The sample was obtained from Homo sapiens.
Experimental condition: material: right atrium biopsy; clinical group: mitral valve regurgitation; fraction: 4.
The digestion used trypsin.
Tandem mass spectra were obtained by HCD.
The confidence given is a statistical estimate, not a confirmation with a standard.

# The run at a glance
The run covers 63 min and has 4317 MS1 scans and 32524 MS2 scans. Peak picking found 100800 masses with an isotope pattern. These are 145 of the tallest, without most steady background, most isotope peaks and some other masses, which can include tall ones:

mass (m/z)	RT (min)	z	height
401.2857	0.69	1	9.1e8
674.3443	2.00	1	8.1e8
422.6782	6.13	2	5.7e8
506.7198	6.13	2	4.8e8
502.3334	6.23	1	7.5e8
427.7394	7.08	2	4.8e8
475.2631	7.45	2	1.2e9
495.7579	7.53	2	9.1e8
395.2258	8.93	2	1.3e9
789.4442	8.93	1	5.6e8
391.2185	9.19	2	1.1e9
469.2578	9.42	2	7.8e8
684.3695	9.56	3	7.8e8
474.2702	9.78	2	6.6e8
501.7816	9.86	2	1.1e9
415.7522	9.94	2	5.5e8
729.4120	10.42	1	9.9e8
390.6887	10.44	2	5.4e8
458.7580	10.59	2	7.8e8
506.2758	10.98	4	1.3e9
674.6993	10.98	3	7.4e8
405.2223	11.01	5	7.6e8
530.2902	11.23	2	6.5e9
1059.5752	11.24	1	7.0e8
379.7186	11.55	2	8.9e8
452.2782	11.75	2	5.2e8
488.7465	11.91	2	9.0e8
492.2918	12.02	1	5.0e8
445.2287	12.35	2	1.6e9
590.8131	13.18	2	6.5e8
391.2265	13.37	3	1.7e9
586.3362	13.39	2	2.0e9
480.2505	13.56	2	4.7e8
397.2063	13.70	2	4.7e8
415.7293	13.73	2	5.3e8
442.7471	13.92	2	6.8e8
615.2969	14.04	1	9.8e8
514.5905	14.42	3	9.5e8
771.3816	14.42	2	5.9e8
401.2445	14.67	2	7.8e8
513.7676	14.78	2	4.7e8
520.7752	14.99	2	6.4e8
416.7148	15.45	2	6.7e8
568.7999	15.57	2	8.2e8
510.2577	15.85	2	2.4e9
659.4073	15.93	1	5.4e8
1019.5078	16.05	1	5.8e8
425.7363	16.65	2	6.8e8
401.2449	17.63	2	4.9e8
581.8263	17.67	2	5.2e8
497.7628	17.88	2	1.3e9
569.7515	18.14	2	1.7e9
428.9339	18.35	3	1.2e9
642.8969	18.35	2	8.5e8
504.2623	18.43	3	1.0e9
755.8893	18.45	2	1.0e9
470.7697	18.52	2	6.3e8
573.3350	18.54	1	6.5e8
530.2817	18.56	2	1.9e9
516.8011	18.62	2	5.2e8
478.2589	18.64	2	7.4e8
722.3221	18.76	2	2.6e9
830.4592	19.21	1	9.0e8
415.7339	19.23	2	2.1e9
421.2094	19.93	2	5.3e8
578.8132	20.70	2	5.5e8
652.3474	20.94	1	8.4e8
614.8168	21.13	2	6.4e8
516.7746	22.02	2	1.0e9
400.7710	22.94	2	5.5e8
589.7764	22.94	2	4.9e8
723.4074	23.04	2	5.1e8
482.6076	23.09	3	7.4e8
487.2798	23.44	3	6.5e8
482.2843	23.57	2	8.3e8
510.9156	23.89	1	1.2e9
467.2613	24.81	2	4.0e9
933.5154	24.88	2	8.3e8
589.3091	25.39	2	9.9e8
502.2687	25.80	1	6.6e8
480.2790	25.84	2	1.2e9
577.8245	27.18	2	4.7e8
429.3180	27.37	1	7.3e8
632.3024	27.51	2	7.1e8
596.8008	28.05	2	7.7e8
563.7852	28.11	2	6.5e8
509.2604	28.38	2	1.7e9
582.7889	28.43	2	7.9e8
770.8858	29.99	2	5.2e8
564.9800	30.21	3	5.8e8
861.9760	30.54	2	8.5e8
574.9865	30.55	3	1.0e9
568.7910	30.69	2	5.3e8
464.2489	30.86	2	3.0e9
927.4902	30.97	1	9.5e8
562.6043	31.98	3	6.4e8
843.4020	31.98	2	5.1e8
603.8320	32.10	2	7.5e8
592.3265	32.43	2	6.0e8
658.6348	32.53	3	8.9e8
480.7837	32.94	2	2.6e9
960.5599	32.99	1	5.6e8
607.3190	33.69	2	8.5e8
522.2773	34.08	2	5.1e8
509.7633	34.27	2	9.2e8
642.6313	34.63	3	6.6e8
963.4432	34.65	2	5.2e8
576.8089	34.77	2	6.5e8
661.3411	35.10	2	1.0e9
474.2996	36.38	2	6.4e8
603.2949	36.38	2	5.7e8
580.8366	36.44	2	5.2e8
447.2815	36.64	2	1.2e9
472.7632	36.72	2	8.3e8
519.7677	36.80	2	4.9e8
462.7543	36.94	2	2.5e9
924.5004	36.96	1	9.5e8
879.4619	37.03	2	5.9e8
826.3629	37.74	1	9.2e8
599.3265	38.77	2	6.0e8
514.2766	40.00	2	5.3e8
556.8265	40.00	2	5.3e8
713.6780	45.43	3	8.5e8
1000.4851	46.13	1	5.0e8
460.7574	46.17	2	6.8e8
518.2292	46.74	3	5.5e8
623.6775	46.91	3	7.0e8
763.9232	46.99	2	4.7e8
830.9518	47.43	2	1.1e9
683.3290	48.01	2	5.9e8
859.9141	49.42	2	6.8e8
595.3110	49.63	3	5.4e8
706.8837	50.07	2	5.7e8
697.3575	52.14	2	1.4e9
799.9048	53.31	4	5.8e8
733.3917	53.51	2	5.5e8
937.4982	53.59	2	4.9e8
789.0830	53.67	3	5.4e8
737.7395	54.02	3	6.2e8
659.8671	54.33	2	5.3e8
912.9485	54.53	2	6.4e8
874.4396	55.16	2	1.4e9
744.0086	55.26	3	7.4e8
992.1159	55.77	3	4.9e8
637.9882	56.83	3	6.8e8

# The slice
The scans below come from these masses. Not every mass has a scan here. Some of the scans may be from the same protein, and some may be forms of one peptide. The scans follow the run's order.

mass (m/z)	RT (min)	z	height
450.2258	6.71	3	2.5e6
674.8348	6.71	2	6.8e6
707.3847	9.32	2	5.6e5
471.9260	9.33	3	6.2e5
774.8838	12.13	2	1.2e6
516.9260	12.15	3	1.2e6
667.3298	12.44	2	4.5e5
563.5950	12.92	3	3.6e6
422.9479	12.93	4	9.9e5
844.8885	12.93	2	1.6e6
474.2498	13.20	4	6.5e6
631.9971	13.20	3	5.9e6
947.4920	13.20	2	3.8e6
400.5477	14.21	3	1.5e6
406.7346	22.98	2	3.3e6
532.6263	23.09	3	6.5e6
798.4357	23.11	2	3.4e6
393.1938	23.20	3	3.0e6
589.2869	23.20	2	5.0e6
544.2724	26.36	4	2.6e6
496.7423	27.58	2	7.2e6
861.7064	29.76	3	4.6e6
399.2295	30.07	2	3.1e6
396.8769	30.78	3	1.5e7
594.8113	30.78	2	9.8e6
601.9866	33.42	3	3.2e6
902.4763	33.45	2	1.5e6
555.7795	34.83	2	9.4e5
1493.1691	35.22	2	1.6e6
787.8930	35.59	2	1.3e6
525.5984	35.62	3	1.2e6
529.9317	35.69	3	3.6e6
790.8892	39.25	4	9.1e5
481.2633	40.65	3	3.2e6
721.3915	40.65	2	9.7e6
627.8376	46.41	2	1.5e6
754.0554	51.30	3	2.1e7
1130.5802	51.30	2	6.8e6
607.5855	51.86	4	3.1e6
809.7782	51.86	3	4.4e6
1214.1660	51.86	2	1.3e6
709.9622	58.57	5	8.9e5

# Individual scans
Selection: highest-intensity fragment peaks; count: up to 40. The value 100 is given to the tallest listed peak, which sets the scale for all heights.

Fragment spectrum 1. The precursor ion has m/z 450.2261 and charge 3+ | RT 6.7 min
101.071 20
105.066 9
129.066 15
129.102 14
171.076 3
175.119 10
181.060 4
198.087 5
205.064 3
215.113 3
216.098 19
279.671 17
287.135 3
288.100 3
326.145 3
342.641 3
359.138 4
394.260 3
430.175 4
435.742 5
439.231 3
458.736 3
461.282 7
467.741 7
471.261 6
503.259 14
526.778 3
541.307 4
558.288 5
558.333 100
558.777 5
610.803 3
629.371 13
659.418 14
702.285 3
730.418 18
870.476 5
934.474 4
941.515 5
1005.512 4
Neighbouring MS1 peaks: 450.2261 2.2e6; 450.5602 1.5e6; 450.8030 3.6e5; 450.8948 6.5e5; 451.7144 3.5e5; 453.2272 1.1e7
Candidates:
1. GASQAGM(+15.99)TAPGTKR (prob. 0.99)
Protein: Calponin-1 (CNN1, P51911)
Fragment assignments:
- y5, 558.333
- a2, 101.071
- b3, 216.098
- y7, 730.418
- y5++, 279.671
- b2, 129.066
- y10++, 503.259
- y6, 629.371
- y1, 175.119
- y4, 461.282
- y9++, 467.741
- y10-CH4SO++, 471.261
- b3-H2O, 198.087
- y9-CH4SO++, 435.742
- y11-NH3++, 558.777
- y11-H2O++, 558.288
- y10-CH4SO, 941.515
- y9-CH4SO, 870.476
- y9, 934.474
- y5-NH3, 541.307
- y10, 1005.512
- y12++, 610.803
- b8-H2O, 702.285
- ASQ internal, 287.135
- y9-H2O++, 458.736
- GM(+15.99) internal, 205.064
- b4-H2O, 326.145
- y8++, 439.231

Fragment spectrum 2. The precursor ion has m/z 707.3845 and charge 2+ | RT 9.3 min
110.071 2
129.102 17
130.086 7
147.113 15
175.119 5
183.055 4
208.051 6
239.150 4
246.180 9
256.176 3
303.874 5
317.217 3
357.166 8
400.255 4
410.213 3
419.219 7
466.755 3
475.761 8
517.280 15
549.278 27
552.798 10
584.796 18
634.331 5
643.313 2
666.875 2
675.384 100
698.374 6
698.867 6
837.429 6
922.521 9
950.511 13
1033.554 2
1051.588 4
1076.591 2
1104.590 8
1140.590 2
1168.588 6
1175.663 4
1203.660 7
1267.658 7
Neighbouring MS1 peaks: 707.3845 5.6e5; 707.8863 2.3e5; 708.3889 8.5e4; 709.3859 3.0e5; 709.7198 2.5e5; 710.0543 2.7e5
Candidates:
1. VRHAQSGTIM(+15.99)AVK (prob. 0.99)
Protein: Dual specificity mitogen-activated protein kinase kinase 3 (MAP2K3, P46734)
Fragment assignments:
- p-CH4SO++, 675.384
- b10++, 549.278
- b11++, 584.796
- y1-H2O, 129.102
- y1, 147.113
- b9, 950.511
- y2, 246.180
- a9, 922.521
- b9++, 475.761
- b11-CH4SO, 1104.590
- y1-NH3, 130.086
- b12-CH4SO, 1203.660
- b8++, 419.219
- b12, 1267.658
- b11, 1168.588
- p-NH3++, 698.867
- b8, 837.429
- p-H2O++, 698.374
- b12++, 634.331
- b2-NH3, 239.150
- y4-CH4SO, 400.255
- b2, 256.176
- y3, 317.217
- b8-H2O++, 410.213
- b9-H2O++, 466.755
- a11, 1140.590
- immonium H, 110.071
- b10-CH4SO, 1033.554

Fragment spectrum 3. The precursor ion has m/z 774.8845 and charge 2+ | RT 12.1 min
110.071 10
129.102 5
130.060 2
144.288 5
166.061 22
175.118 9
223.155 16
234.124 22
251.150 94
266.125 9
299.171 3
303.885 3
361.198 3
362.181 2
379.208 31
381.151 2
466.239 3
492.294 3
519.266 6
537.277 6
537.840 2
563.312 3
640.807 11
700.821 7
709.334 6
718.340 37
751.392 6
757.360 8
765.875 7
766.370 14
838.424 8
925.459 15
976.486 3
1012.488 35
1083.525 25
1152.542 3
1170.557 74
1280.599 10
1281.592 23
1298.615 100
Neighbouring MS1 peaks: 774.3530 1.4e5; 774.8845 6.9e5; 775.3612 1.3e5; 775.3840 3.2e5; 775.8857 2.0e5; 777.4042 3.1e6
Candidates:
1. LHQSASSSTSSLSTR (prob. 0.99)
Protein: Rho guanine nucleotide exchange factor 11 (ARHGEF11, O15085)
Fragment assignments:
- y13, 1298.615
- b2, 251.150
- y12, 1170.557
- y14++, 718.340
- y10, 1012.488
- b3, 379.208
- y11, 1083.525
- y13-NH3, 1281.592
- a2, 223.155
- y9, 925.459
- p-NH3++, 766.370
- y13-H2O++, 640.807
- immonium H, 110.071
- y13-H2O, 1280.599
- HQ internal, 266.125
- y1, 175.118
- y8, 838.424
- p-H2O++, 765.875
- b5-H2O, 519.266
- y14-H2O++, 709.334
- b5, 537.277
- y7, 751.392
- b4, 466.239
- b3-H2O, 361.198
- y12-H2O, 1152.542
- y5, 563.312
- b3-NH3, 362.181

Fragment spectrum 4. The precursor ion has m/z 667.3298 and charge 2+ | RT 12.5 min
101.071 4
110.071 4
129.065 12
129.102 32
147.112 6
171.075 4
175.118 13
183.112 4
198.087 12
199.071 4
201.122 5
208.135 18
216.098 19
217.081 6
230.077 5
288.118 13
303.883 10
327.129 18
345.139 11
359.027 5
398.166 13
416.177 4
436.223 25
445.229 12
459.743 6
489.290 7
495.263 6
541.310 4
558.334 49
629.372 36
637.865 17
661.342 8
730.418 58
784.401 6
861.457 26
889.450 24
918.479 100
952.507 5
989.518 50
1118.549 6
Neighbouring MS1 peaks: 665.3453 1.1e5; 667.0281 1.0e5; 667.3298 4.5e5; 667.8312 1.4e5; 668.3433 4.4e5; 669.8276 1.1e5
Compared with scan 1, this peptide measures about 15.01 Da lighter. Recurring here: scan 1's b2, b3, y1, y5, y6 and y7.
Candidates:
1. GASQ(+0.98)AGMTAPGTKR (prob. 0.99)
Protein: Calponin-1 (CNN1, P51911)
Fragment assignments:
- y9, 918.479
- y7, 730.418
- y10, 989.518
- y5, 558.334
- y6, 629.372
- y8, 861.457
- b3, 216.098
- b4-H2O, 327.129
- ASQ(+0.98) internal, 288.118
- y1, 175.118
- b5-H2O, 398.166
- b3-H2O, 198.087
- b2, 129.065
- b4, 345.139
- y11, 1118.549
- SQ(+0.98) internal, 217.081
- y10++, 495.263
- y9++, 459.743
- SQ(+0.98)-H2O internal, 199.071
- y5-NH3, 541.310
- b5, 416.177
- a2, 101.071

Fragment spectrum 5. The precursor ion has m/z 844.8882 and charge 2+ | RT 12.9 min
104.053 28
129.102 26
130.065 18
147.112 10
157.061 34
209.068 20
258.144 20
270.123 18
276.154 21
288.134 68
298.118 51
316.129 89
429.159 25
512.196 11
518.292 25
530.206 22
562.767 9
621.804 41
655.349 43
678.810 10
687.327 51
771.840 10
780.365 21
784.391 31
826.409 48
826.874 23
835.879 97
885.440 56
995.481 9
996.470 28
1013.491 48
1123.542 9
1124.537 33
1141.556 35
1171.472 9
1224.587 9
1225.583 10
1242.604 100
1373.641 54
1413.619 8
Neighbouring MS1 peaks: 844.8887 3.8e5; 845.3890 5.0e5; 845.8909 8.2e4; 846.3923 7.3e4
Candidates:
1. EWMTQQTEHNKEK (prob. 0.99)
Protein: ATP-dependent RNA helicase SUPV3L1, mitochondrial (SUPV3L1, Q8IYB8)
Fragment assignments:
- y10, 1242.604
- p-H2O++, 835.879
- b2, 316.129
- a2, 288.134
- y7, 885.440
- y11, 1373.641
- b2-H2O, 298.118
- y11++, 687.327
- y8, 1013.491
- y5, 655.349
- y10++, 621.804
- y9, 1141.556
- y9-NH3, 1124.537
- y6, 784.391
- y8-NH3, 996.470
- immonium M, 104.053
- y1-H2O, 129.102
- b3-H2O, 429.159
- y4, 518.292
- b4-H2O, 530.206
- y2, 276.154
- y12++, 780.365
- y2-H2O, 258.144
- y11-NH3++, 678.810
- y10-NH3, 1225.583
- y1, 147.112
- b12++, 771.840
- y9-H2O, 1123.542
- b9, 1171.472
- y9-NH3++, 562.767
- y10-H2O, 1224.587
- y8-H2O, 995.481
- b11, 1413.619

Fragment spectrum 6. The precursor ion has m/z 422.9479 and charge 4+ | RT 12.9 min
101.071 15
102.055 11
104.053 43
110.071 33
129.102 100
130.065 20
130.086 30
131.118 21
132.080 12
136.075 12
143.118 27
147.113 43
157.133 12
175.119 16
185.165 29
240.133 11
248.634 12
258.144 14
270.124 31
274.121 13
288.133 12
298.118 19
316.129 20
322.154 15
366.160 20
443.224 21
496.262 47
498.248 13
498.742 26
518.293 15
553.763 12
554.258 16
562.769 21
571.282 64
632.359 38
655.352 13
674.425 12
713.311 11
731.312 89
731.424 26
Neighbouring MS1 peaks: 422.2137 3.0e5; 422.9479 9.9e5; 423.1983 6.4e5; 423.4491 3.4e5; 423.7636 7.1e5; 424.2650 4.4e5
The same neutral mass as scan 5, at another charge and at about the same time. The peaks in common include scan 5's b2, y1, y4 and y5.
Candidates:
1. EWMTQQTEHNKEK (prob. 0.99)
Protein: ATP-dependent RNA helicase SUPV3L1, mitochondrial (SUPV3L1, Q8IYB8)
Fragment assignments:
- y1-H2O, 129.102
- y9++, 571.282
- y1, 147.113
- immonium M, 104.053
- immonium H, 110.071
- y1-NH3, 130.086
- y8-NH3++, 498.742
- y7++, 443.224
- y9-NH3++, 562.769
- b2, 316.129
- b2-H2O, 298.118
- y4, 518.293
- immonium Q, 101.071
- y2-H2O, 258.144
- y8-H2O++, 498.248
- y5, 655.352
- a2, 288.133
- a1, 102.055

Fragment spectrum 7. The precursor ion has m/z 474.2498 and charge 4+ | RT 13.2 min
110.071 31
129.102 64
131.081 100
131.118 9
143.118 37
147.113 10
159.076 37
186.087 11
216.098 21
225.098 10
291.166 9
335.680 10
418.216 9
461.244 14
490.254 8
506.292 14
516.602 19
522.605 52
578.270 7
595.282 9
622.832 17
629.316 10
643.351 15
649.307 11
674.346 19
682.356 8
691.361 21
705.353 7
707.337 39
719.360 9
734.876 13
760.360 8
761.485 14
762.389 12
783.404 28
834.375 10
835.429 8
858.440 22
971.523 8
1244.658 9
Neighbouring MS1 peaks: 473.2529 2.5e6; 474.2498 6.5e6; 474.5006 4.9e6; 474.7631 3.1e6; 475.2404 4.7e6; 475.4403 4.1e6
Candidates:
1. SAGLPSHSSVISQHSKGSK (prob. 0.99)
Protein: Alpha-ketoglutarate dehydrogenase component 4 (KGD4, P82909)
Fragment assignments:
- a2, 131.081
- y1-H2O, 129.102
- y15+++, 522.605
- b2, 159.076
- immonium H, 110.071
- y15++, 783.404
- y8, 858.440
- b3, 216.098
- y13++, 691.361
- y12++, 622.832
- y6, 643.351
- y13+++, 461.244
- y5, 506.292
- y14++, 734.876
- y1, 147.113
- SH internal, 225.098
- PSHSSV internal, 595.282
- y3, 291.166
- y12, 1244.658
- y9, 971.523
- y14+++, 490.254
- y13-H2O++, 682.356

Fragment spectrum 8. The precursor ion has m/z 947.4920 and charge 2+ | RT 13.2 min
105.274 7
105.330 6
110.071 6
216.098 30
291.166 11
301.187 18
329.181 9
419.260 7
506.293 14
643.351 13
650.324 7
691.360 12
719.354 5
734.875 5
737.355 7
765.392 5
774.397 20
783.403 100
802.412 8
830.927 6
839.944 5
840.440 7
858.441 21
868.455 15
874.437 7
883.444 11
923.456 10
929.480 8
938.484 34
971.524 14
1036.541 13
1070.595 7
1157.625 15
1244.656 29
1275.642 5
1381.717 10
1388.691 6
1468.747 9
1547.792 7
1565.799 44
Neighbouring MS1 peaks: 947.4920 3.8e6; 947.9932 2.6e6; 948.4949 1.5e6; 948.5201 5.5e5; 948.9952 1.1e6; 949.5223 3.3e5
Same neutral mass as scan 7, at another charge and at about the same time. Recurring here: scan 7's y5, y6, y8, y9, y12, y13++, y14++ and y15++.
Candidates:
1. SAGLPSHSSVISQHSKGSK (prob. 0.99)
Protein: Alpha-ketoglutarate dehydrogenase component 4 (KGD4, P82909)
Fragment assignments:
- y15++, 783.403
- y15, 1565.799
- p-H2O++, 938.484
- b3, 216.098
- y12, 1244.656
- y8, 858.441
- y15-H2O++, 774.397
- a4, 301.187
- y17++, 868.455
- y11, 1157.625
- y9, 971.524
- y5, 506.293
- y6, 643.351
- b11, 1036.541
- y13++, 691.360
- y3, 291.166
- y13, 1381.717
- b10, 923.456
- y14, 1468.747
- b4, 329.181
- b16++, 802.412
- b8, 737.355
- y15-H2O, 1547.792
- b7, 650.324
- y16++ isotope, 840.440
- y4, 419.260
- y10, 1070.595
- b18++, 874.437
- immonium H, 110.071
- b14, 1388.691
- b17++, 830.927
- y16++, 839.944
- y14++, 734.875

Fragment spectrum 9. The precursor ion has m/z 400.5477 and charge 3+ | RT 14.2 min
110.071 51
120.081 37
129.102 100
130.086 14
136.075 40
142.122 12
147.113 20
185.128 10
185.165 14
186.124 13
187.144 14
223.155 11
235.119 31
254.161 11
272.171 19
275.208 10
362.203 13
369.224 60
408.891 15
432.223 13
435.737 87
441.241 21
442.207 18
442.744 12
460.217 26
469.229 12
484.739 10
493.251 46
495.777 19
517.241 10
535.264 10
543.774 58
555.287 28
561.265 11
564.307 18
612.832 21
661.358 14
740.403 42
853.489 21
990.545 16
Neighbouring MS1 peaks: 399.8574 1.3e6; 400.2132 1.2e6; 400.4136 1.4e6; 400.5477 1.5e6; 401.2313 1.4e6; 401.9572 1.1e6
Candidates:
1. LTDFGHTRPR (prob. 0.99)
Protein: Serine/threonine-protein kinase SBK2 (SBK2, P0C263)
Fragment assignments:
- y7++, 435.737
- y9++, 543.774
- immonium H, 110.071
- y8++, 493.251
- immonium F, 120.081
- y2, 272.171
- a2, 187.144
- y6++, 362.203
- y2-H2O, 254.161
- y9-NH3++, 535.264
- y8-NH3++, 484.739

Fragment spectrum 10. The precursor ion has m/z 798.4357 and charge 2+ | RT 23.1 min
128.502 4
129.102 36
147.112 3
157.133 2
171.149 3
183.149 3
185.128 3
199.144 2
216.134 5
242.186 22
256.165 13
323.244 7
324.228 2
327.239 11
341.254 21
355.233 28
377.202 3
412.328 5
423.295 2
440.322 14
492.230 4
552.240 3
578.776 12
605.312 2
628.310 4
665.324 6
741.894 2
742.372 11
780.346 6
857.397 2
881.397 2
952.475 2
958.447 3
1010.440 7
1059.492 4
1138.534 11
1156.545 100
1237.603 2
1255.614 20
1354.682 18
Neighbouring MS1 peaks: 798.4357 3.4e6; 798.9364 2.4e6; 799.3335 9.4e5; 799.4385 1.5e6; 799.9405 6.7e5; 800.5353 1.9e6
Candidates:
1. LKVVPTTDHIDTEK (prob. 0.99)
Protein: TIP41-like protein (TIPRL, O75663)
Fragment assignments:
- y10, 1156.545
- y1-H2O, 129.102
- b2, 242.186
- b3, 341.254
- y11, 1255.614
- y12, 1354.682
- b4, 440.322
- y10++, 578.776
- y10-H2O, 1138.534
- KVV internal, 327.239
- y6, 742.372
- b3-H2O, 323.244
- PTTDHI internal, 665.324
- a4, 412.328
- y9, 1059.492
- y4, 492.230
- y11++, 628.310
- PTTDH internal, 552.240
- y1, 147.112
- y8, 958.447
- VV-CO internal, 171.149
- y3, 377.202
- VV internal, 199.144
- y13++, 741.894
- y5, 605.312
- y11-H2O, 1237.603
- y7, 857.397
- b3-NH3, 324.228
- b4-NH3, 423.295

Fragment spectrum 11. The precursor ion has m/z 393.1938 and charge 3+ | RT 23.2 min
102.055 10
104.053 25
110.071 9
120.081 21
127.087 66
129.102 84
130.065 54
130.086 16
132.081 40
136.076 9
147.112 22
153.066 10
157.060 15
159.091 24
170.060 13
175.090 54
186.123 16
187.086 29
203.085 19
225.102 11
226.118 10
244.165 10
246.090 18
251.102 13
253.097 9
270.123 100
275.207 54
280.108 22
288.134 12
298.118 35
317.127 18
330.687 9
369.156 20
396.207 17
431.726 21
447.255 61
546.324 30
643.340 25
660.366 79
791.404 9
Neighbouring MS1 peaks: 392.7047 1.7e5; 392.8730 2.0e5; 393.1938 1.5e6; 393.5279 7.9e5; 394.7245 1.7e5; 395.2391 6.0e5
Candidates:
1. EWAMNVGDKK (prob. 0.99)
Protein: Catechol O-methyltransferase (COMT, P21964)
Fragment assignments:
- y1-H2O, 129.102
- y6, 660.366
- y4, 447.255
- AM-CO internal, 175.090
- y2, 275.207
- b2-H2O, 298.118
- y5, 546.324
- y6-NH3, 643.340
- immonium M, 104.053
- immonium W, 159.091
- y1, 147.112
- y8++, 431.726
- b3-H2O, 369.156
- AM internal, 203.085
- AMN internal, 317.127
- MN internal, 246.090
- y7++, 396.207
- y1-NH3, 130.086
- a2, 288.134
- a1, 102.055
- y6++, 330.687
- y7, 791.404

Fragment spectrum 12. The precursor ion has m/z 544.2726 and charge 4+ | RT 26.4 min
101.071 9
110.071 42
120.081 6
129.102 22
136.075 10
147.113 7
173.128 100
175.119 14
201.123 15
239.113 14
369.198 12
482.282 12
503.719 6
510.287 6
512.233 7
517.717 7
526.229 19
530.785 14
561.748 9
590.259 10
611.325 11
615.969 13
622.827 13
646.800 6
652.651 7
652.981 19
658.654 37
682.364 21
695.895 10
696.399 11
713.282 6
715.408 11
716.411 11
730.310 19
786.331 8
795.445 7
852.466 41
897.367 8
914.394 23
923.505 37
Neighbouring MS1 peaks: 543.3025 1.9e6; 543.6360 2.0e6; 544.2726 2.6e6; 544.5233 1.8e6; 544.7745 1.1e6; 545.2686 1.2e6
Candidates:
1. SLQDASRGDP(+15.99)AHAGLAELGHR (prob. 0.70)
Protein: Pre-B-cell leukemia transcription factor-interacting protein 1 (PBXIP1, Q96AQ6), if the peptide is right
Fragment assignments:
- a2, 173.128
- immonium H, 110.071
- y8, 852.466
- y9, 923.505
- y19+++, 658.654
- y6, 682.364
- b2, 201.123
- y10++, 530.785
- y1, 175.119
- y18+++, 615.969
- y12++, 622.827
- y3, 369.198
- y4, 482.282
- y5, 611.325
- immonium Q, 101.071
- y7, 795.445

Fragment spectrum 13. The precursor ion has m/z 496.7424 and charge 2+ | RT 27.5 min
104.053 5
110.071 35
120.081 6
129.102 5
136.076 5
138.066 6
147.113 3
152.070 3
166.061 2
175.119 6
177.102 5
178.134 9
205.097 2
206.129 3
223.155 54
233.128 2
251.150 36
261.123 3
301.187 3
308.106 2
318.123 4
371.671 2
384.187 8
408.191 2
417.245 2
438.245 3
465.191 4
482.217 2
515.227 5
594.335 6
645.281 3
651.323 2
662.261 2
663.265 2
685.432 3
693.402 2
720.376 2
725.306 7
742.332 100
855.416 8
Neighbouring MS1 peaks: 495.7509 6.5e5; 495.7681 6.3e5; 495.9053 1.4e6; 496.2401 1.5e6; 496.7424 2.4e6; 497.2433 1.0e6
Candidates:
1. HLPYFC(+57.02)R (prob. 0.99)
Protein: Riboflavin kinase (RFK, Q969G6)
Fragment assignments:
- y5, 742.332
- a2, 223.155
- b2, 251.150
- immonium H, 110.071
- y6, 855.416
- y5-NH3, 725.306
- immonium F, 120.081
- y1, 175.119
- immonium Y, 136.076
- y3-NH3, 465.191
- y2-NH3, 318.123
- PY internal, 261.123
- y4, 645.281
- PY-CO internal, 233.128
- y5++, 371.671
- PYF internal, 408.191
- y3, 482.217
- FC(+57.02) internal, 308.106

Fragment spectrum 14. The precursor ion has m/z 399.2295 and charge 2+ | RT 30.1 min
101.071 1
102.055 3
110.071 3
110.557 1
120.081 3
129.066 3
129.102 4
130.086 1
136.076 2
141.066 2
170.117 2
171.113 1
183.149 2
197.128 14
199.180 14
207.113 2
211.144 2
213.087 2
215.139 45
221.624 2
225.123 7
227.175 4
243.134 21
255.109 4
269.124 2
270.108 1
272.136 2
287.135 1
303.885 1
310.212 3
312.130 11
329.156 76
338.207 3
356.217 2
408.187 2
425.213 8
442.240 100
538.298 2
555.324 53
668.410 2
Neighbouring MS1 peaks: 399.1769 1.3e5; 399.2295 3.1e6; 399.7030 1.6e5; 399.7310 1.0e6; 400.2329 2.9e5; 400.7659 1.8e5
Candidates:
1. ELLSAHK (prob. 0.70)
Protein: Integrator complex subunit 1 (INTS1, Q8N201), if the peptide is right
Fragment assignments:
- y4, 442.240
- y5, 555.324
- a2, 215.139
- b2, 243.134
- LL-CO internal, 199.180
- y4-NH3, 425.213
- b2-H2O, 225.123
- LL internal, 227.175
- y1-H2O, 129.102
- immonium H, 110.071
- a1, 102.055
- b3-H2O, 338.207
- y4++, 221.624
- y6, 668.410
- y5-NH3, 538.298
- b3, 356.217
- y1-NH3, 130.086

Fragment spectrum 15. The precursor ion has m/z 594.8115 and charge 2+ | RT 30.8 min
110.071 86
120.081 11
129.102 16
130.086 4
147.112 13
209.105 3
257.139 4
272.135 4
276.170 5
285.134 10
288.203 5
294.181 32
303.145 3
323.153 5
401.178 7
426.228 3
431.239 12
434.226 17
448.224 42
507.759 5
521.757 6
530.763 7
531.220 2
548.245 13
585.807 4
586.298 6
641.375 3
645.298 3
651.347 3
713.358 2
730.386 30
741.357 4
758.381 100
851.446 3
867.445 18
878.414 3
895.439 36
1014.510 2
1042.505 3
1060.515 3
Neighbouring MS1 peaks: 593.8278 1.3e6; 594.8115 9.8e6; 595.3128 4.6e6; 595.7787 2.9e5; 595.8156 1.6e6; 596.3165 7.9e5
Candidates:
1. RDEFPLHFK (prob. 0.99)
Protein: F-box only protein 40 (FBXO40, Q9UH90)
Fragment assignments:
- b6, 758.381
- immonium H, 110.071
- b7++, 448.224
- b7, 895.439
- y2, 294.181
- a6, 730.386
- a7, 867.445
- y1-H2O, 129.102
- y1, 147.112
- b4, 548.245
- y3, 431.239
- immonium F, 120.081
- HF internal, 285.134
- b3, 401.178
- b8++, 521.757
- p-NH3++, 586.298
- y2-H2O, 276.170
- y8-H2O++, 507.759
- b5++, 323.153
- HF-CO internal, 257.139
- y1-NH3, 130.086
- p-H2O++, 585.807
- b6-NH3, 741.357
- b2, 272.135
- b7-NH3, 878.414
- y5, 641.375
- b5, 645.298
- b8, 1042.505
- y8-H2O, 1014.510
- b4-NH3, 531.220

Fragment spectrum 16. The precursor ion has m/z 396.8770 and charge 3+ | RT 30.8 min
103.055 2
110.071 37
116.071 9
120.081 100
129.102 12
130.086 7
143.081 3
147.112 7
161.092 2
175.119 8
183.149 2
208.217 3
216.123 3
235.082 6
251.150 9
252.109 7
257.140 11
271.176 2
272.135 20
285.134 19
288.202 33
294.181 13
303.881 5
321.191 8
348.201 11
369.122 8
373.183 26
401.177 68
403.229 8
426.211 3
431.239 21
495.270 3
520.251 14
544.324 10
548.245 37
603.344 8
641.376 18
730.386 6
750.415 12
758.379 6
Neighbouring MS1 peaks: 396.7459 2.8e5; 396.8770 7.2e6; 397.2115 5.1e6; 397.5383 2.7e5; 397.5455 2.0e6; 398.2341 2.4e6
Same neutral mass as scan 15, in a different charge state and at about the same time. The peaks in common include scan 15's b2, b3, b4, b6, y1, y2, y3 and y5.
Candidates:
1. RDEFPLHFK (prob. 0.99)
Protein: F-box only protein 40 (FBXO40, Q9UH90)
Fragment assignments:
- immonium F, 120.081
- b3, 401.177
- b4, 548.245
- immonium H, 110.071
- a3, 373.183
- y3, 431.239
- b2, 272.135
- HF internal, 285.134
- y5, 641.376
- a4, 520.251
- y2, 294.181
- y1-H2O, 129.102
- PLH internal, 348.201
- HF-CO internal, 257.140
- y4, 544.324
- LH internal, 251.150
- y5++, 321.191
- y1, 147.112
- y1-NH3, 130.086
- a6, 730.386
- b6, 758.379
- FPLH internal, 495.270
- y3++, 216.123

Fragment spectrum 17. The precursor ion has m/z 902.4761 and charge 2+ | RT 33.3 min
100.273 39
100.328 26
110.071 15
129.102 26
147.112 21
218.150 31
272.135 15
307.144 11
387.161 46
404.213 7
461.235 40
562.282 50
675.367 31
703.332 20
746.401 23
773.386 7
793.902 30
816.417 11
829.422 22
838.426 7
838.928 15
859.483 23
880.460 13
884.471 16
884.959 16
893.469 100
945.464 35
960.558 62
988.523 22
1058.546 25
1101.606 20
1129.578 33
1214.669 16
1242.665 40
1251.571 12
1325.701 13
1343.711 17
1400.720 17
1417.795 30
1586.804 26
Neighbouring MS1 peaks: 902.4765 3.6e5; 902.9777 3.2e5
Candidates:
1. RDDSTKLELALTGGEAK (prob. 0.99)
Protein: A-kinase anchor protein 1, mitochondrial (AKAP1, Q92667)
Fragment assignments:
- p-H2O++, 893.469
- y6, 562.282
- b3, 387.161
- y5, 461.235
- b11, 1242.665
- b8, 945.464
- b10, 1129.578
- y7, 675.367
- y2, 218.150
- y14, 1417.795
- b15++, 793.902
- b15, 1586.804
- y1-H2O, 129.102
- b9, 1058.546
- y9, 859.483
- y8, 746.401
- b16++, 829.422
- y10, 988.523
- y1, 147.112
- y11, 1101.606
- b6, 703.332
- b13, 1400.720
- b12, 1343.711
- a11, 1214.669
- b2, 272.135
- b12-H2O, 1325.701
- b7, 816.417
- y4, 404.213

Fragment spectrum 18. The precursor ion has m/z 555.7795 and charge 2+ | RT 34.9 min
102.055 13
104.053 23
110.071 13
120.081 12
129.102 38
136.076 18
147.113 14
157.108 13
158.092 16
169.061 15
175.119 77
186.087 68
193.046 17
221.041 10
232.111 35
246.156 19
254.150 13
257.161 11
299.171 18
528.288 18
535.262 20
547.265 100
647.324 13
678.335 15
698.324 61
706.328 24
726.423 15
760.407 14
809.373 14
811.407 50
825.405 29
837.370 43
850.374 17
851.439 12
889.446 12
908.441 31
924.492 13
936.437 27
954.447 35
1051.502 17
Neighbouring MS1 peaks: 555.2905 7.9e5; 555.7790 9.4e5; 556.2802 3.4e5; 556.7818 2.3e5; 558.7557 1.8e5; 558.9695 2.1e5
Candidates:
1. REFSWMVR (prob. 0.99)
Protein: FYVE and coiled-coil domain-containing protein 1 (FYCO1, Q9BQS8)
Fragment assignments:
- p-NH3++, 547.265
- y1, 175.119
- b6, 837.370
- y7, 954.447
- a7, 908.441
- y6, 825.405
- b7, 936.437
- b5, 706.328
- immonium M, 104.053
- y1-NH3, 158.092
- y5, 678.335
- a6, 809.373
- y1-H2O, 157.108
- immonium E, 102.055
- immonium F, 120.081
- y2-NH3, 257.161

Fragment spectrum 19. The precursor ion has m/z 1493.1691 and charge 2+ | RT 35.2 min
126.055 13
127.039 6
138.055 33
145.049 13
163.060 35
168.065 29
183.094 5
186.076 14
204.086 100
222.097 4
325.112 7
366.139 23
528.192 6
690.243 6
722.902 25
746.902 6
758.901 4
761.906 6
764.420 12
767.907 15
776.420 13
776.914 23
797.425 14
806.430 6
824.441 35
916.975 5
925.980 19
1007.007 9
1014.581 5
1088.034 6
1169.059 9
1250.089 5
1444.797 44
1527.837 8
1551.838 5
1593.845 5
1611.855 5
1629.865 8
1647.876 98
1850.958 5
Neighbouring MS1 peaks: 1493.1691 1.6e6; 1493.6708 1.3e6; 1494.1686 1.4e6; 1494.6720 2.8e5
Candidates: unidentified

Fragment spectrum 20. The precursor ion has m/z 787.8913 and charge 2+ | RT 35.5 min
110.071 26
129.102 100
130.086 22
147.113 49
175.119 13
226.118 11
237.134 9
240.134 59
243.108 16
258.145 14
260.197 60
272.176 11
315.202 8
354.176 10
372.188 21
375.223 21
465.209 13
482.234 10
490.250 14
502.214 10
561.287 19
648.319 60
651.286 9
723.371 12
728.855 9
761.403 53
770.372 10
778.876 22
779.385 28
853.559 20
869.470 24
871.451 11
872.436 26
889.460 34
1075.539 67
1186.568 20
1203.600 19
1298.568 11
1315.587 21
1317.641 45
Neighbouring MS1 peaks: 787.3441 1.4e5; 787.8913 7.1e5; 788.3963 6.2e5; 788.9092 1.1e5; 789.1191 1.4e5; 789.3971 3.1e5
Candidates:
1. EKNQWQLSADDLK (prob. 0.99)
Protein: 2',3'-cyclic-nucleotide 3'-phosphodiesterase (CNP, P09543)
Fragment assignments:
- y1-H2O, 129.102
- y9, 1075.539
- y2, 260.197
- y6, 648.319
- b2-H2O, 240.134
- y7, 761.403
- y1, 147.113
- y11, 1317.641
- y8, 889.460
- p-NH3++, 779.385
- y8-NH3, 872.436
- y1-NH3, 130.086
- y3, 375.223
- b3, 372.188
- b11, 1315.587
- y10-NH3, 1186.568
- y5, 561.287
- y10, 1203.600
- NQ internal, 243.108
- y4, 490.250
- b2, 258.145
- y12++, 723.371
- b11-NH3, 1298.568
- y8-H2O, 871.451
- b4-H2O, 482.234
- b3-H2O, 354.176

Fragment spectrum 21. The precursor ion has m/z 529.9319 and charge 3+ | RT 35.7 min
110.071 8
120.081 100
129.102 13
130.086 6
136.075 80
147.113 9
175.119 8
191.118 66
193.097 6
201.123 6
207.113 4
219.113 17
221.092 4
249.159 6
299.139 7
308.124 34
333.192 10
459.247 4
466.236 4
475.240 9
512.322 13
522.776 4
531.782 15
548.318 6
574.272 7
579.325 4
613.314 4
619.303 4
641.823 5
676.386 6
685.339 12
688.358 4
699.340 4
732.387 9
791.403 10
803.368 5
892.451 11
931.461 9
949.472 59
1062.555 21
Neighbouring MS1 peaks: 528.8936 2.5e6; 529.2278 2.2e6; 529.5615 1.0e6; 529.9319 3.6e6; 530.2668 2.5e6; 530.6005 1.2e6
Candidates:
1. AFSGYLGTDQSKWK (prob. 0.99)
Protein: S-formylglutathione hydrolase (ESD, P10768)
Fragment assignments:
- immonium F, 120.081
- immonium Y, 136.075
- a2, 191.118
- y8, 949.472
- SGY internal, 308.124
- y9, 1062.555
- b2, 219.113
- y9++, 531.782
- y1-H2O, 129.102
- y12++, 685.339
- y7, 892.451
- y2, 333.192
- y6, 791.403
- y8++, 475.240
- y1, 147.113
- y8-H2O, 931.461
- y4, 548.318
- GY-CO internal, 193.097
- y1-NH3, 130.086
- y11++, 641.823
- GY internal, 221.092
- y9-H2O++, 522.776
- y8-H2O++, 466.236
- y10++, 613.314

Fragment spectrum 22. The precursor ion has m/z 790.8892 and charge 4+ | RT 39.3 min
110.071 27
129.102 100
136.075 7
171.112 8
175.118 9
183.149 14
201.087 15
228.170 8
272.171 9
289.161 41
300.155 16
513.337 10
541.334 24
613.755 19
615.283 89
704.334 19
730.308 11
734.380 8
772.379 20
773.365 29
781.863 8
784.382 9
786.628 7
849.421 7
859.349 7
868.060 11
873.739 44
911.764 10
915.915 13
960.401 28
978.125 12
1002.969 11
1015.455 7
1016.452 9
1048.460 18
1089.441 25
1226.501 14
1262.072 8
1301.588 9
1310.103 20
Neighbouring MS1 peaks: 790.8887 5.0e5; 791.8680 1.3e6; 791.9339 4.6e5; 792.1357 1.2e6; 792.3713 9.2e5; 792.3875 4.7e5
Candidates:
1. KVAEIPFNSTNKYQLSIHETEDPNDNR at M+1 (prob. 0.90)
Protein: Sodium/potassium-transporting ATPase subunit alpha-3 (ATP1A3, P13637)
Fragment assignments:
- y5, 615.283
- y22+++, 873.739
- y2, 289.161
- y8, 960.401
- immonium H, 110.071
- y9, 1089.441
- b5, 541.334
- y22++, 1310.103
- y10++, 613.755
- VAE internal, 300.155
- AE internal, 201.087
- y10, 1226.501
- y15++, 915.915
- y25+++, 978.125
- y6, 730.308
- a5, 513.337
- y1, 175.118
- y22-NH3++, 1301.588
- VA internal, 171.112
- b2, 228.170
- y7, 859.349
- immonium Y, 136.075

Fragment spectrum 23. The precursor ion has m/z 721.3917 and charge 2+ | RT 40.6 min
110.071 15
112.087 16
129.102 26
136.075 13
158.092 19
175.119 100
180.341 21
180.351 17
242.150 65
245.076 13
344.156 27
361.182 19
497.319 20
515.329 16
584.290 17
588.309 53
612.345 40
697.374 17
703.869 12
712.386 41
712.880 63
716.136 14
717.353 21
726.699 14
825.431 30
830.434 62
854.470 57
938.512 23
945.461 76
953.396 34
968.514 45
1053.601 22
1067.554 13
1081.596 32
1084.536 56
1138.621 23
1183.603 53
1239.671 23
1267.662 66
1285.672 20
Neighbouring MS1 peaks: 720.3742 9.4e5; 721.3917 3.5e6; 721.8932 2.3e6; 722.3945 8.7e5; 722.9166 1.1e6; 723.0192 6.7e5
Candidates:
1. GAIVRDLENLGER (prob. 0.99)
Protein: Small ribosomal subunit protein bS6m (MRPS6, P82932)
Fragment assignments:
- y1, 175.119
- y8, 945.461
- b12, 1267.662
- b3, 242.150
- p-NH3++, 712.880
- y7, 830.434
- b8, 854.470
- y9-NH3, 1084.536
- y10-NH3, 1183.603
- y5, 588.309
- b9, 968.514
- p-H2O++, 712.386
- b6, 612.345
- b10, 1081.596
- y3-NH3, 344.156
- b11, 1138.621
- a12, 1239.671
- a10, 1053.601
- y6, 717.353
- b5, 497.319
- y1-NH3, 158.092
- y3, 361.182
- immonium R-NH3, 112.087

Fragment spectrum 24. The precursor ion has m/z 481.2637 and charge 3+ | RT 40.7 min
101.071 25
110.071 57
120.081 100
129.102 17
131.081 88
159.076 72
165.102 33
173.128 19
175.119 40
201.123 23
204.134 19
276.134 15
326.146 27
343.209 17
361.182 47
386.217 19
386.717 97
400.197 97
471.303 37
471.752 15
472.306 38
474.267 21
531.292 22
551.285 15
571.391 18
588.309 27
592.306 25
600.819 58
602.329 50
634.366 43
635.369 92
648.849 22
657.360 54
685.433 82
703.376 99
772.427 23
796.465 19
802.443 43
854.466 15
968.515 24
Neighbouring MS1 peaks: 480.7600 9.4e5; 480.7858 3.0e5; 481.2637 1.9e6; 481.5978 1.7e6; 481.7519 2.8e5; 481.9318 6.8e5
Same neutral mass as scan 23, at another charge and at about the same time. Recurring here: that scan's b8, b9, y1, y3 and y5.
Candidates:
1. GAIVRDLENLGER (prob. 0.99)
Protein: Small ribosomal subunit protein bS6m (MRPS6, P82932)
Fragment assignments:
- y10++, 600.819
- y11++, 657.360
- y3, 361.182
- y1, 175.119
- y5, 588.309
- a2, 101.071
- y10-NH3++, 592.306
- b9, 968.515
- y11-NH3++, 648.849
- y4, 474.267
- b8, 854.466
- y9++, 551.285

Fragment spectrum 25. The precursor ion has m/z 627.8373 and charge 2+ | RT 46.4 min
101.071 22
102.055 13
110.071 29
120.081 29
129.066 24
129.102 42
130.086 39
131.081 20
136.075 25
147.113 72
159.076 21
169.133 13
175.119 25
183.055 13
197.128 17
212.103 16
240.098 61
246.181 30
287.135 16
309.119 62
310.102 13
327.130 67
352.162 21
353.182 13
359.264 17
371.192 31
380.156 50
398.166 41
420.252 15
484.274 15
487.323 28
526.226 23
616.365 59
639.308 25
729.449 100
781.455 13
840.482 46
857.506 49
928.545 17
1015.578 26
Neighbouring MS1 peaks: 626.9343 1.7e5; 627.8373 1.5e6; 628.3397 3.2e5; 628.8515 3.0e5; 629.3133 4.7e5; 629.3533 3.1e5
Candidates:
1. (-17.03)-QQSAQLEQLVK (prob. 0.99)
Protein: FYVE and coiled-coil domain-containing protein 1 (FYCO1, Q9BQS8)
Fragment assignments:
- y6, 729.449
- y1, 147.113
- b3, 327.130
- b3-H2O, 309.119
- b2, 240.098
- y5, 616.365
- b4-H2O, 380.156
- y7, 857.506
- y7-NH3, 840.482
- y1-H2O, 129.102
- b4, 398.166
- y1-NH3, 130.086
- QLE internal, 371.192
- y2, 246.181
- y4, 487.323
- y9, 1015.578
- b6, 639.308
- b5, 526.226
- immonium Q, 101.071
- SA internal, 159.076
- SA-CO internal, 131.081
- y3, 359.264
- y8, 928.545
- a2, 212.103
- QSA internal, 287.135
- y7-H2O++, 420.252
- LEQL internal, 484.274
- immonium E, 102.055
- b3-NH3, 310.102
- QLE-H2O internal, 353.182

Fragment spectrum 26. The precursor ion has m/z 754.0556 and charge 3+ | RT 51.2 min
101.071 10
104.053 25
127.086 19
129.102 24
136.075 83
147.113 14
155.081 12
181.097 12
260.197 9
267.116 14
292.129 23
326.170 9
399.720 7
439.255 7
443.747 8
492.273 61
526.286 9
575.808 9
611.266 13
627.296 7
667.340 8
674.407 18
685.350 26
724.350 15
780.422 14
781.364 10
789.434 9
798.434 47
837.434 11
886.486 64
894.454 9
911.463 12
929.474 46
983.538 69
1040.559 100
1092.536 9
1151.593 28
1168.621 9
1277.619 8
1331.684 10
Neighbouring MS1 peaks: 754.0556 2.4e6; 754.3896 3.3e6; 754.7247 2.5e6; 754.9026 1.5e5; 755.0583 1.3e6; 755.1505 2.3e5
Candidates:
1. GSKSPDLLMYQGPPDTAEIIK (prob. 0.99)
Protein: Alpha-ketoglutarate dehydrogenase component 4 (KGD4, P82909)
Fragment assignments:
- y10, 1040.559
- immonium Y, 136.075
- y9, 983.538
- y8, 886.486
- y9++, 492.273
- b8, 798.434
- b9, 929.474
- y11-NH3, 1151.593
- b7, 685.350
- immonium M, 104.053
- y1-H2O, 129.102
- YQ internal, 292.129
- GP-CO internal, 127.086
- y6, 674.407
- b8-H2O, 780.422
- y1, 147.113
- PPDTAE internal, 611.266
- b9-H2O, 911.463
- GP internal, 155.081
- immonium Q, 101.071
- y12, 1331.684
- b10, 1092.536
- y7, 789.434
- y11-H2O++, 575.808
- PDL internal, 326.170
- y11, 1168.621
- y2, 260.197
- b7-H2O, 667.340
- y8++, 443.747
- b12, 1277.619
- PDLL internal, 439.255
- PDTAEI internal, 627.296
- b8++, 399.720

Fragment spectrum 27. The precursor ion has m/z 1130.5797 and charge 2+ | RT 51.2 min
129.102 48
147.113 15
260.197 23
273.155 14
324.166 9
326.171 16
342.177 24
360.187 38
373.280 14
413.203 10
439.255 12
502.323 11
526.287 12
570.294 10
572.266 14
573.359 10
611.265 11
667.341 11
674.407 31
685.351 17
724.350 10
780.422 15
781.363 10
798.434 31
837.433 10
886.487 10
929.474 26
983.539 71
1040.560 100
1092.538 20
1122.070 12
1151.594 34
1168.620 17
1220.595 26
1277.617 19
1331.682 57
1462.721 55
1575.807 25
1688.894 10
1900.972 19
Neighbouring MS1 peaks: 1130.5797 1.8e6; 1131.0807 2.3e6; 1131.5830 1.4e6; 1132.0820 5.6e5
Same neutral mass as scan 26, in a different charge state and at about the same time. Recurring here: scan 26's y1, y2, y6, y8, y9, y10, y11 and y12.
Candidates:
1. GSKSPDLLMYQGPPDTAEIIK (prob. 0.99)
Protein: Alpha-ketoglutarate dehydrogenase component 4 (KGD4, P82909)
Fragment assignments:
- y10, 1040.560
- y9, 983.539
- y12, 1331.682
- y13, 1462.721
- y1-H2O, 129.102
- b4, 360.187
- y11-NH3, 1151.594
- y6, 674.407
- b8, 798.434
- b9, 929.474
- b11, 1220.595
- y14, 1575.807
- b4-H2O, 342.177
- y2, 260.197
- b10, 1092.538
- b12, 1277.617
- y17, 1900.972
- y11, 1168.620
- b7, 685.351
- PDL internal, 326.171
- b8-H2O, 780.422
- y1, 147.113
- b3, 273.155
- y3, 373.280
- b6, 572.266
- PDLL internal, 439.255
- p-NH3++, 1122.070
- b7-H2O, 667.341
- y4, 502.323
- PPDTAE internal, 611.265
- SPDL internal, 413.203
- y15, 1688.894
- PDLLM internal, 570.294
- y5, 573.359
- y8, 886.487

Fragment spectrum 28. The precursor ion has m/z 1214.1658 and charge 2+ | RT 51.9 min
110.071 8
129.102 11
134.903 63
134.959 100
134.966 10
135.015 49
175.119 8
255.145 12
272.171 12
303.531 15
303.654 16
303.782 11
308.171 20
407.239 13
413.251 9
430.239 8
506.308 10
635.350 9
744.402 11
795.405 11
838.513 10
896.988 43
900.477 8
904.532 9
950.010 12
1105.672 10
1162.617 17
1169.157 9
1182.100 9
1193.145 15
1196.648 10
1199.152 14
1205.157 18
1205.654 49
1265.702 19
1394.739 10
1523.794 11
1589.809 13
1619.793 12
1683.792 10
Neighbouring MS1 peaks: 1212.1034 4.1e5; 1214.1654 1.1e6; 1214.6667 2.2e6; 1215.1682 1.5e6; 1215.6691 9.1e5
Candidates:
1. GLHVVEIREEC(+57.02)GPLPIVVASPR (prob. 0.99)
Protein: Small ribosomal subunit protein uS5m (MRPS5, P82675)
Fragment assignments:
- p-NH3++, 1205.654
- y16++, 896.988
- b3, 308.171
- y12, 1265.702
- p-H2O++, 1205.157
- b10, 1162.617
- b4, 407.239
- b14, 1589.809
- y2-NH3, 255.145
- y2, 272.171
- b17++, 950.010
- b14++, 795.405
- y14, 1523.794
- b5, 506.308
- y8, 838.513
- y11, 1105.672
- y13, 1394.739
- b6, 635.350
- b8, 904.532
- y4, 430.239
- y1, 175.119
- b16++, 900.477
- immonium H, 110.071

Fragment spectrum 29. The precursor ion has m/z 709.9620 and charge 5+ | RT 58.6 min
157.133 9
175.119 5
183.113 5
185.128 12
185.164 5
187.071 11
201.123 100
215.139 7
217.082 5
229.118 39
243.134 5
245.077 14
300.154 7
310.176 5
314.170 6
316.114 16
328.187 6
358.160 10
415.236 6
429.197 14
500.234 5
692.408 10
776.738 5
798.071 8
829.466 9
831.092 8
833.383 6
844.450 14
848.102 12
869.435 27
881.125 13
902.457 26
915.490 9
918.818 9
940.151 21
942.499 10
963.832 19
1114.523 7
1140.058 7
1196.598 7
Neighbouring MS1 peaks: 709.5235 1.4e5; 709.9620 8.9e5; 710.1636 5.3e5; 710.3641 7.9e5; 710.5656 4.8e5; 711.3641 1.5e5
Candidates:
1. DLADELALVDVIEDKLKGEM(+15.99)M(+15.99)DLQHGSLFLR (prob. 0.90)
Protein: L-lactate dehydrogenase A chain (LDHA, P00338)
Fragment assignments:
- a2, 201.123
- b2, 229.118
- y22+++, 869.435
- y23+++, 902.457
- y24+++, 940.151
- y25+++, 963.832
- ADE internal, 316.114
- LADE internal, 429.197
- DE internal, 245.077
- LA internal, 185.128
- AD internal, 187.071
- y6, 692.408
- DEL internal, 358.160
- LA-CO internal, 157.133
- y7, 829.466
- y20+++, 798.071
- y21+++, 831.092
- EL-CO internal, 215.139
- b3, 300.154
- y19++, 1140.058
- y20++, 1196.598
- ELA internal, 314.170
- y14++, 833.383
- y7++, 415.236
- LVD internal, 328.187
- y1, 175.119
- DE-CO internal, 217.082
- EL internal, 243.134

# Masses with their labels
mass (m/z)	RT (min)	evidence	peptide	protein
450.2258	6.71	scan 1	GASQAGM(+15.99)TAPGTKR	CNN1
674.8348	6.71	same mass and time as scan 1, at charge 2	GASQAGM(+15.99)TAPGTKR	CNN1
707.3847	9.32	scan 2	VRHAQSGTIM(+15.99)AVK	MAP2K3
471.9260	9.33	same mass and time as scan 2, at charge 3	VRHAQSGTIM(+15.99)AVK	MAP2K3
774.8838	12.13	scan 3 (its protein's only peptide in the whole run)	LHQSASSSTSSLSTR	ARHGEF11 (rests on one peptide)
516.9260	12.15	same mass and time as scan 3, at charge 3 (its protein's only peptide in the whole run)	LHQSASSSTSSLSTR	ARHGEF11 (rests on one peptide)
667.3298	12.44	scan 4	GASQ(+0.98)AGMTAPGTKR	CNN1
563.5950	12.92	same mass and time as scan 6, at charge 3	EWMTQQTEHNKEK	SUPV3L1
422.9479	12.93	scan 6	EWMTQQTEHNKEK	SUPV3L1
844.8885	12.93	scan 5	EWMTQQTEHNKEK	SUPV3L1
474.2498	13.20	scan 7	SAGLPSHSSVISQHSKGSK	KGD4
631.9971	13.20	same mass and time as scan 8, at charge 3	SAGLPSHSSVISQHSKGSK	KGD4
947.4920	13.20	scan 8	SAGLPSHSSVISQHSKGSK	KGD4
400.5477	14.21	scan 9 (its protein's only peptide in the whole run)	LTDFGHTRPR	SBK2 (rests on one peptide)
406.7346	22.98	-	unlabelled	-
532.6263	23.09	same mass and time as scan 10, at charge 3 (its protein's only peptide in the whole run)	LKVVPTTDHIDTEK	TIPRL (rests on one peptide)
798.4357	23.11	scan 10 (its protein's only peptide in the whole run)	LKVVPTTDHIDTEK	TIPRL (rests on one peptide)
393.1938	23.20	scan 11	EWAMNVGDKK	COMT
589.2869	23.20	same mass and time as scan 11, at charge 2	EWAMNVGDKK	COMT
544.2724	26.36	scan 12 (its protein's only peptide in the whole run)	SLQDASRGDP(+15.99)AHAGLAELGHR (uncertain)	PBXIP1, if the peptide is right (rests on one peptide)
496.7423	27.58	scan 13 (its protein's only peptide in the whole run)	HLPYFC(+57.02)R	RFK (rests on one peptide)
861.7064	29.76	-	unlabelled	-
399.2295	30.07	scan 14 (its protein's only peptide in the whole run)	ELLSAHK (uncertain)	INTS1, if the peptide is right (rests on one peptide)
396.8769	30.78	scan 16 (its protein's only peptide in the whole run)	RDEFPLHFK	FBXO40 (rests on one peptide)
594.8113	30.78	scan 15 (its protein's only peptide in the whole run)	RDEFPLHFK	FBXO40 (rests on one peptide)
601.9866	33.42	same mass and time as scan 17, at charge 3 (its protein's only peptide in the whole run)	RDDSTKLELALTGGEAK	AKAP1 (rests on one peptide)
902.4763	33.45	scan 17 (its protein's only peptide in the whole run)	RDDSTKLELALTGGEAK	AKAP1 (rests on one peptide)
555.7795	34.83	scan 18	REFSWMVR	FYCO1
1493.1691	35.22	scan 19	unlabelled	-
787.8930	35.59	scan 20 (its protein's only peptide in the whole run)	EKNQWQLSADDLK	CNP (rests on one peptide)
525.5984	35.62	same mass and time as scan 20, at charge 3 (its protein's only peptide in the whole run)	EKNQWQLSADDLK	CNP (rests on one peptide)
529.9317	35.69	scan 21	AFSGYLGTDQSKWK	ESD
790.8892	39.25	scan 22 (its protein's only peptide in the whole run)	KVAEIPFNSTNKYQLSIHETEDPNDNR at M+1	ATP1A3 (rests on one peptide)
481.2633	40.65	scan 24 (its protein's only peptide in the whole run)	GAIVRDLENLGER	MRPS6 (rests on one peptide)
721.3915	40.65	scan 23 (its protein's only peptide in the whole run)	GAIVRDLENLGER	MRPS6 (rests on one peptide)
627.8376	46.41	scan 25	(-17.03)-QQSAQLEQLVK	FYCO1
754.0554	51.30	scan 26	GSKSPDLLMYQGPPDTAEIIK	KGD4
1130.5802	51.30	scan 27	GSKSPDLLMYQGPPDTAEIIK	KGD4
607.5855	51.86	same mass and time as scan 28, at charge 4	GLHVVEIREEC(+57.02)GPLPIVVASPR	MRPS5
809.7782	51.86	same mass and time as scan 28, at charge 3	GLHVVEIREEC(+57.02)GPLPIVVASPR	MRPS5
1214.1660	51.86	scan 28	GLHVVEIREEC(+57.02)GPLPIVVASPR	MRPS5
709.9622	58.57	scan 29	DLADELALVDVIEDKLKGEM(+15.99)M(+15.99)DLQHGSLFLR	LDHA

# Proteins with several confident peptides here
- Scans 7, 8, 26 and 27: 2 peptides of Alpha-ketoglutarate dehydrogenase component 4 (KGD4, P82909). These scans cover residues 42-78 of its 103 residues.
- Scans 18 and 25: 2 peptides of FYVE and coiled-coil domain-containing protein 1 (FYCO1, Q9BQS8). These scans cover residues 423-433 and 1184-1191 of its 1478 residues.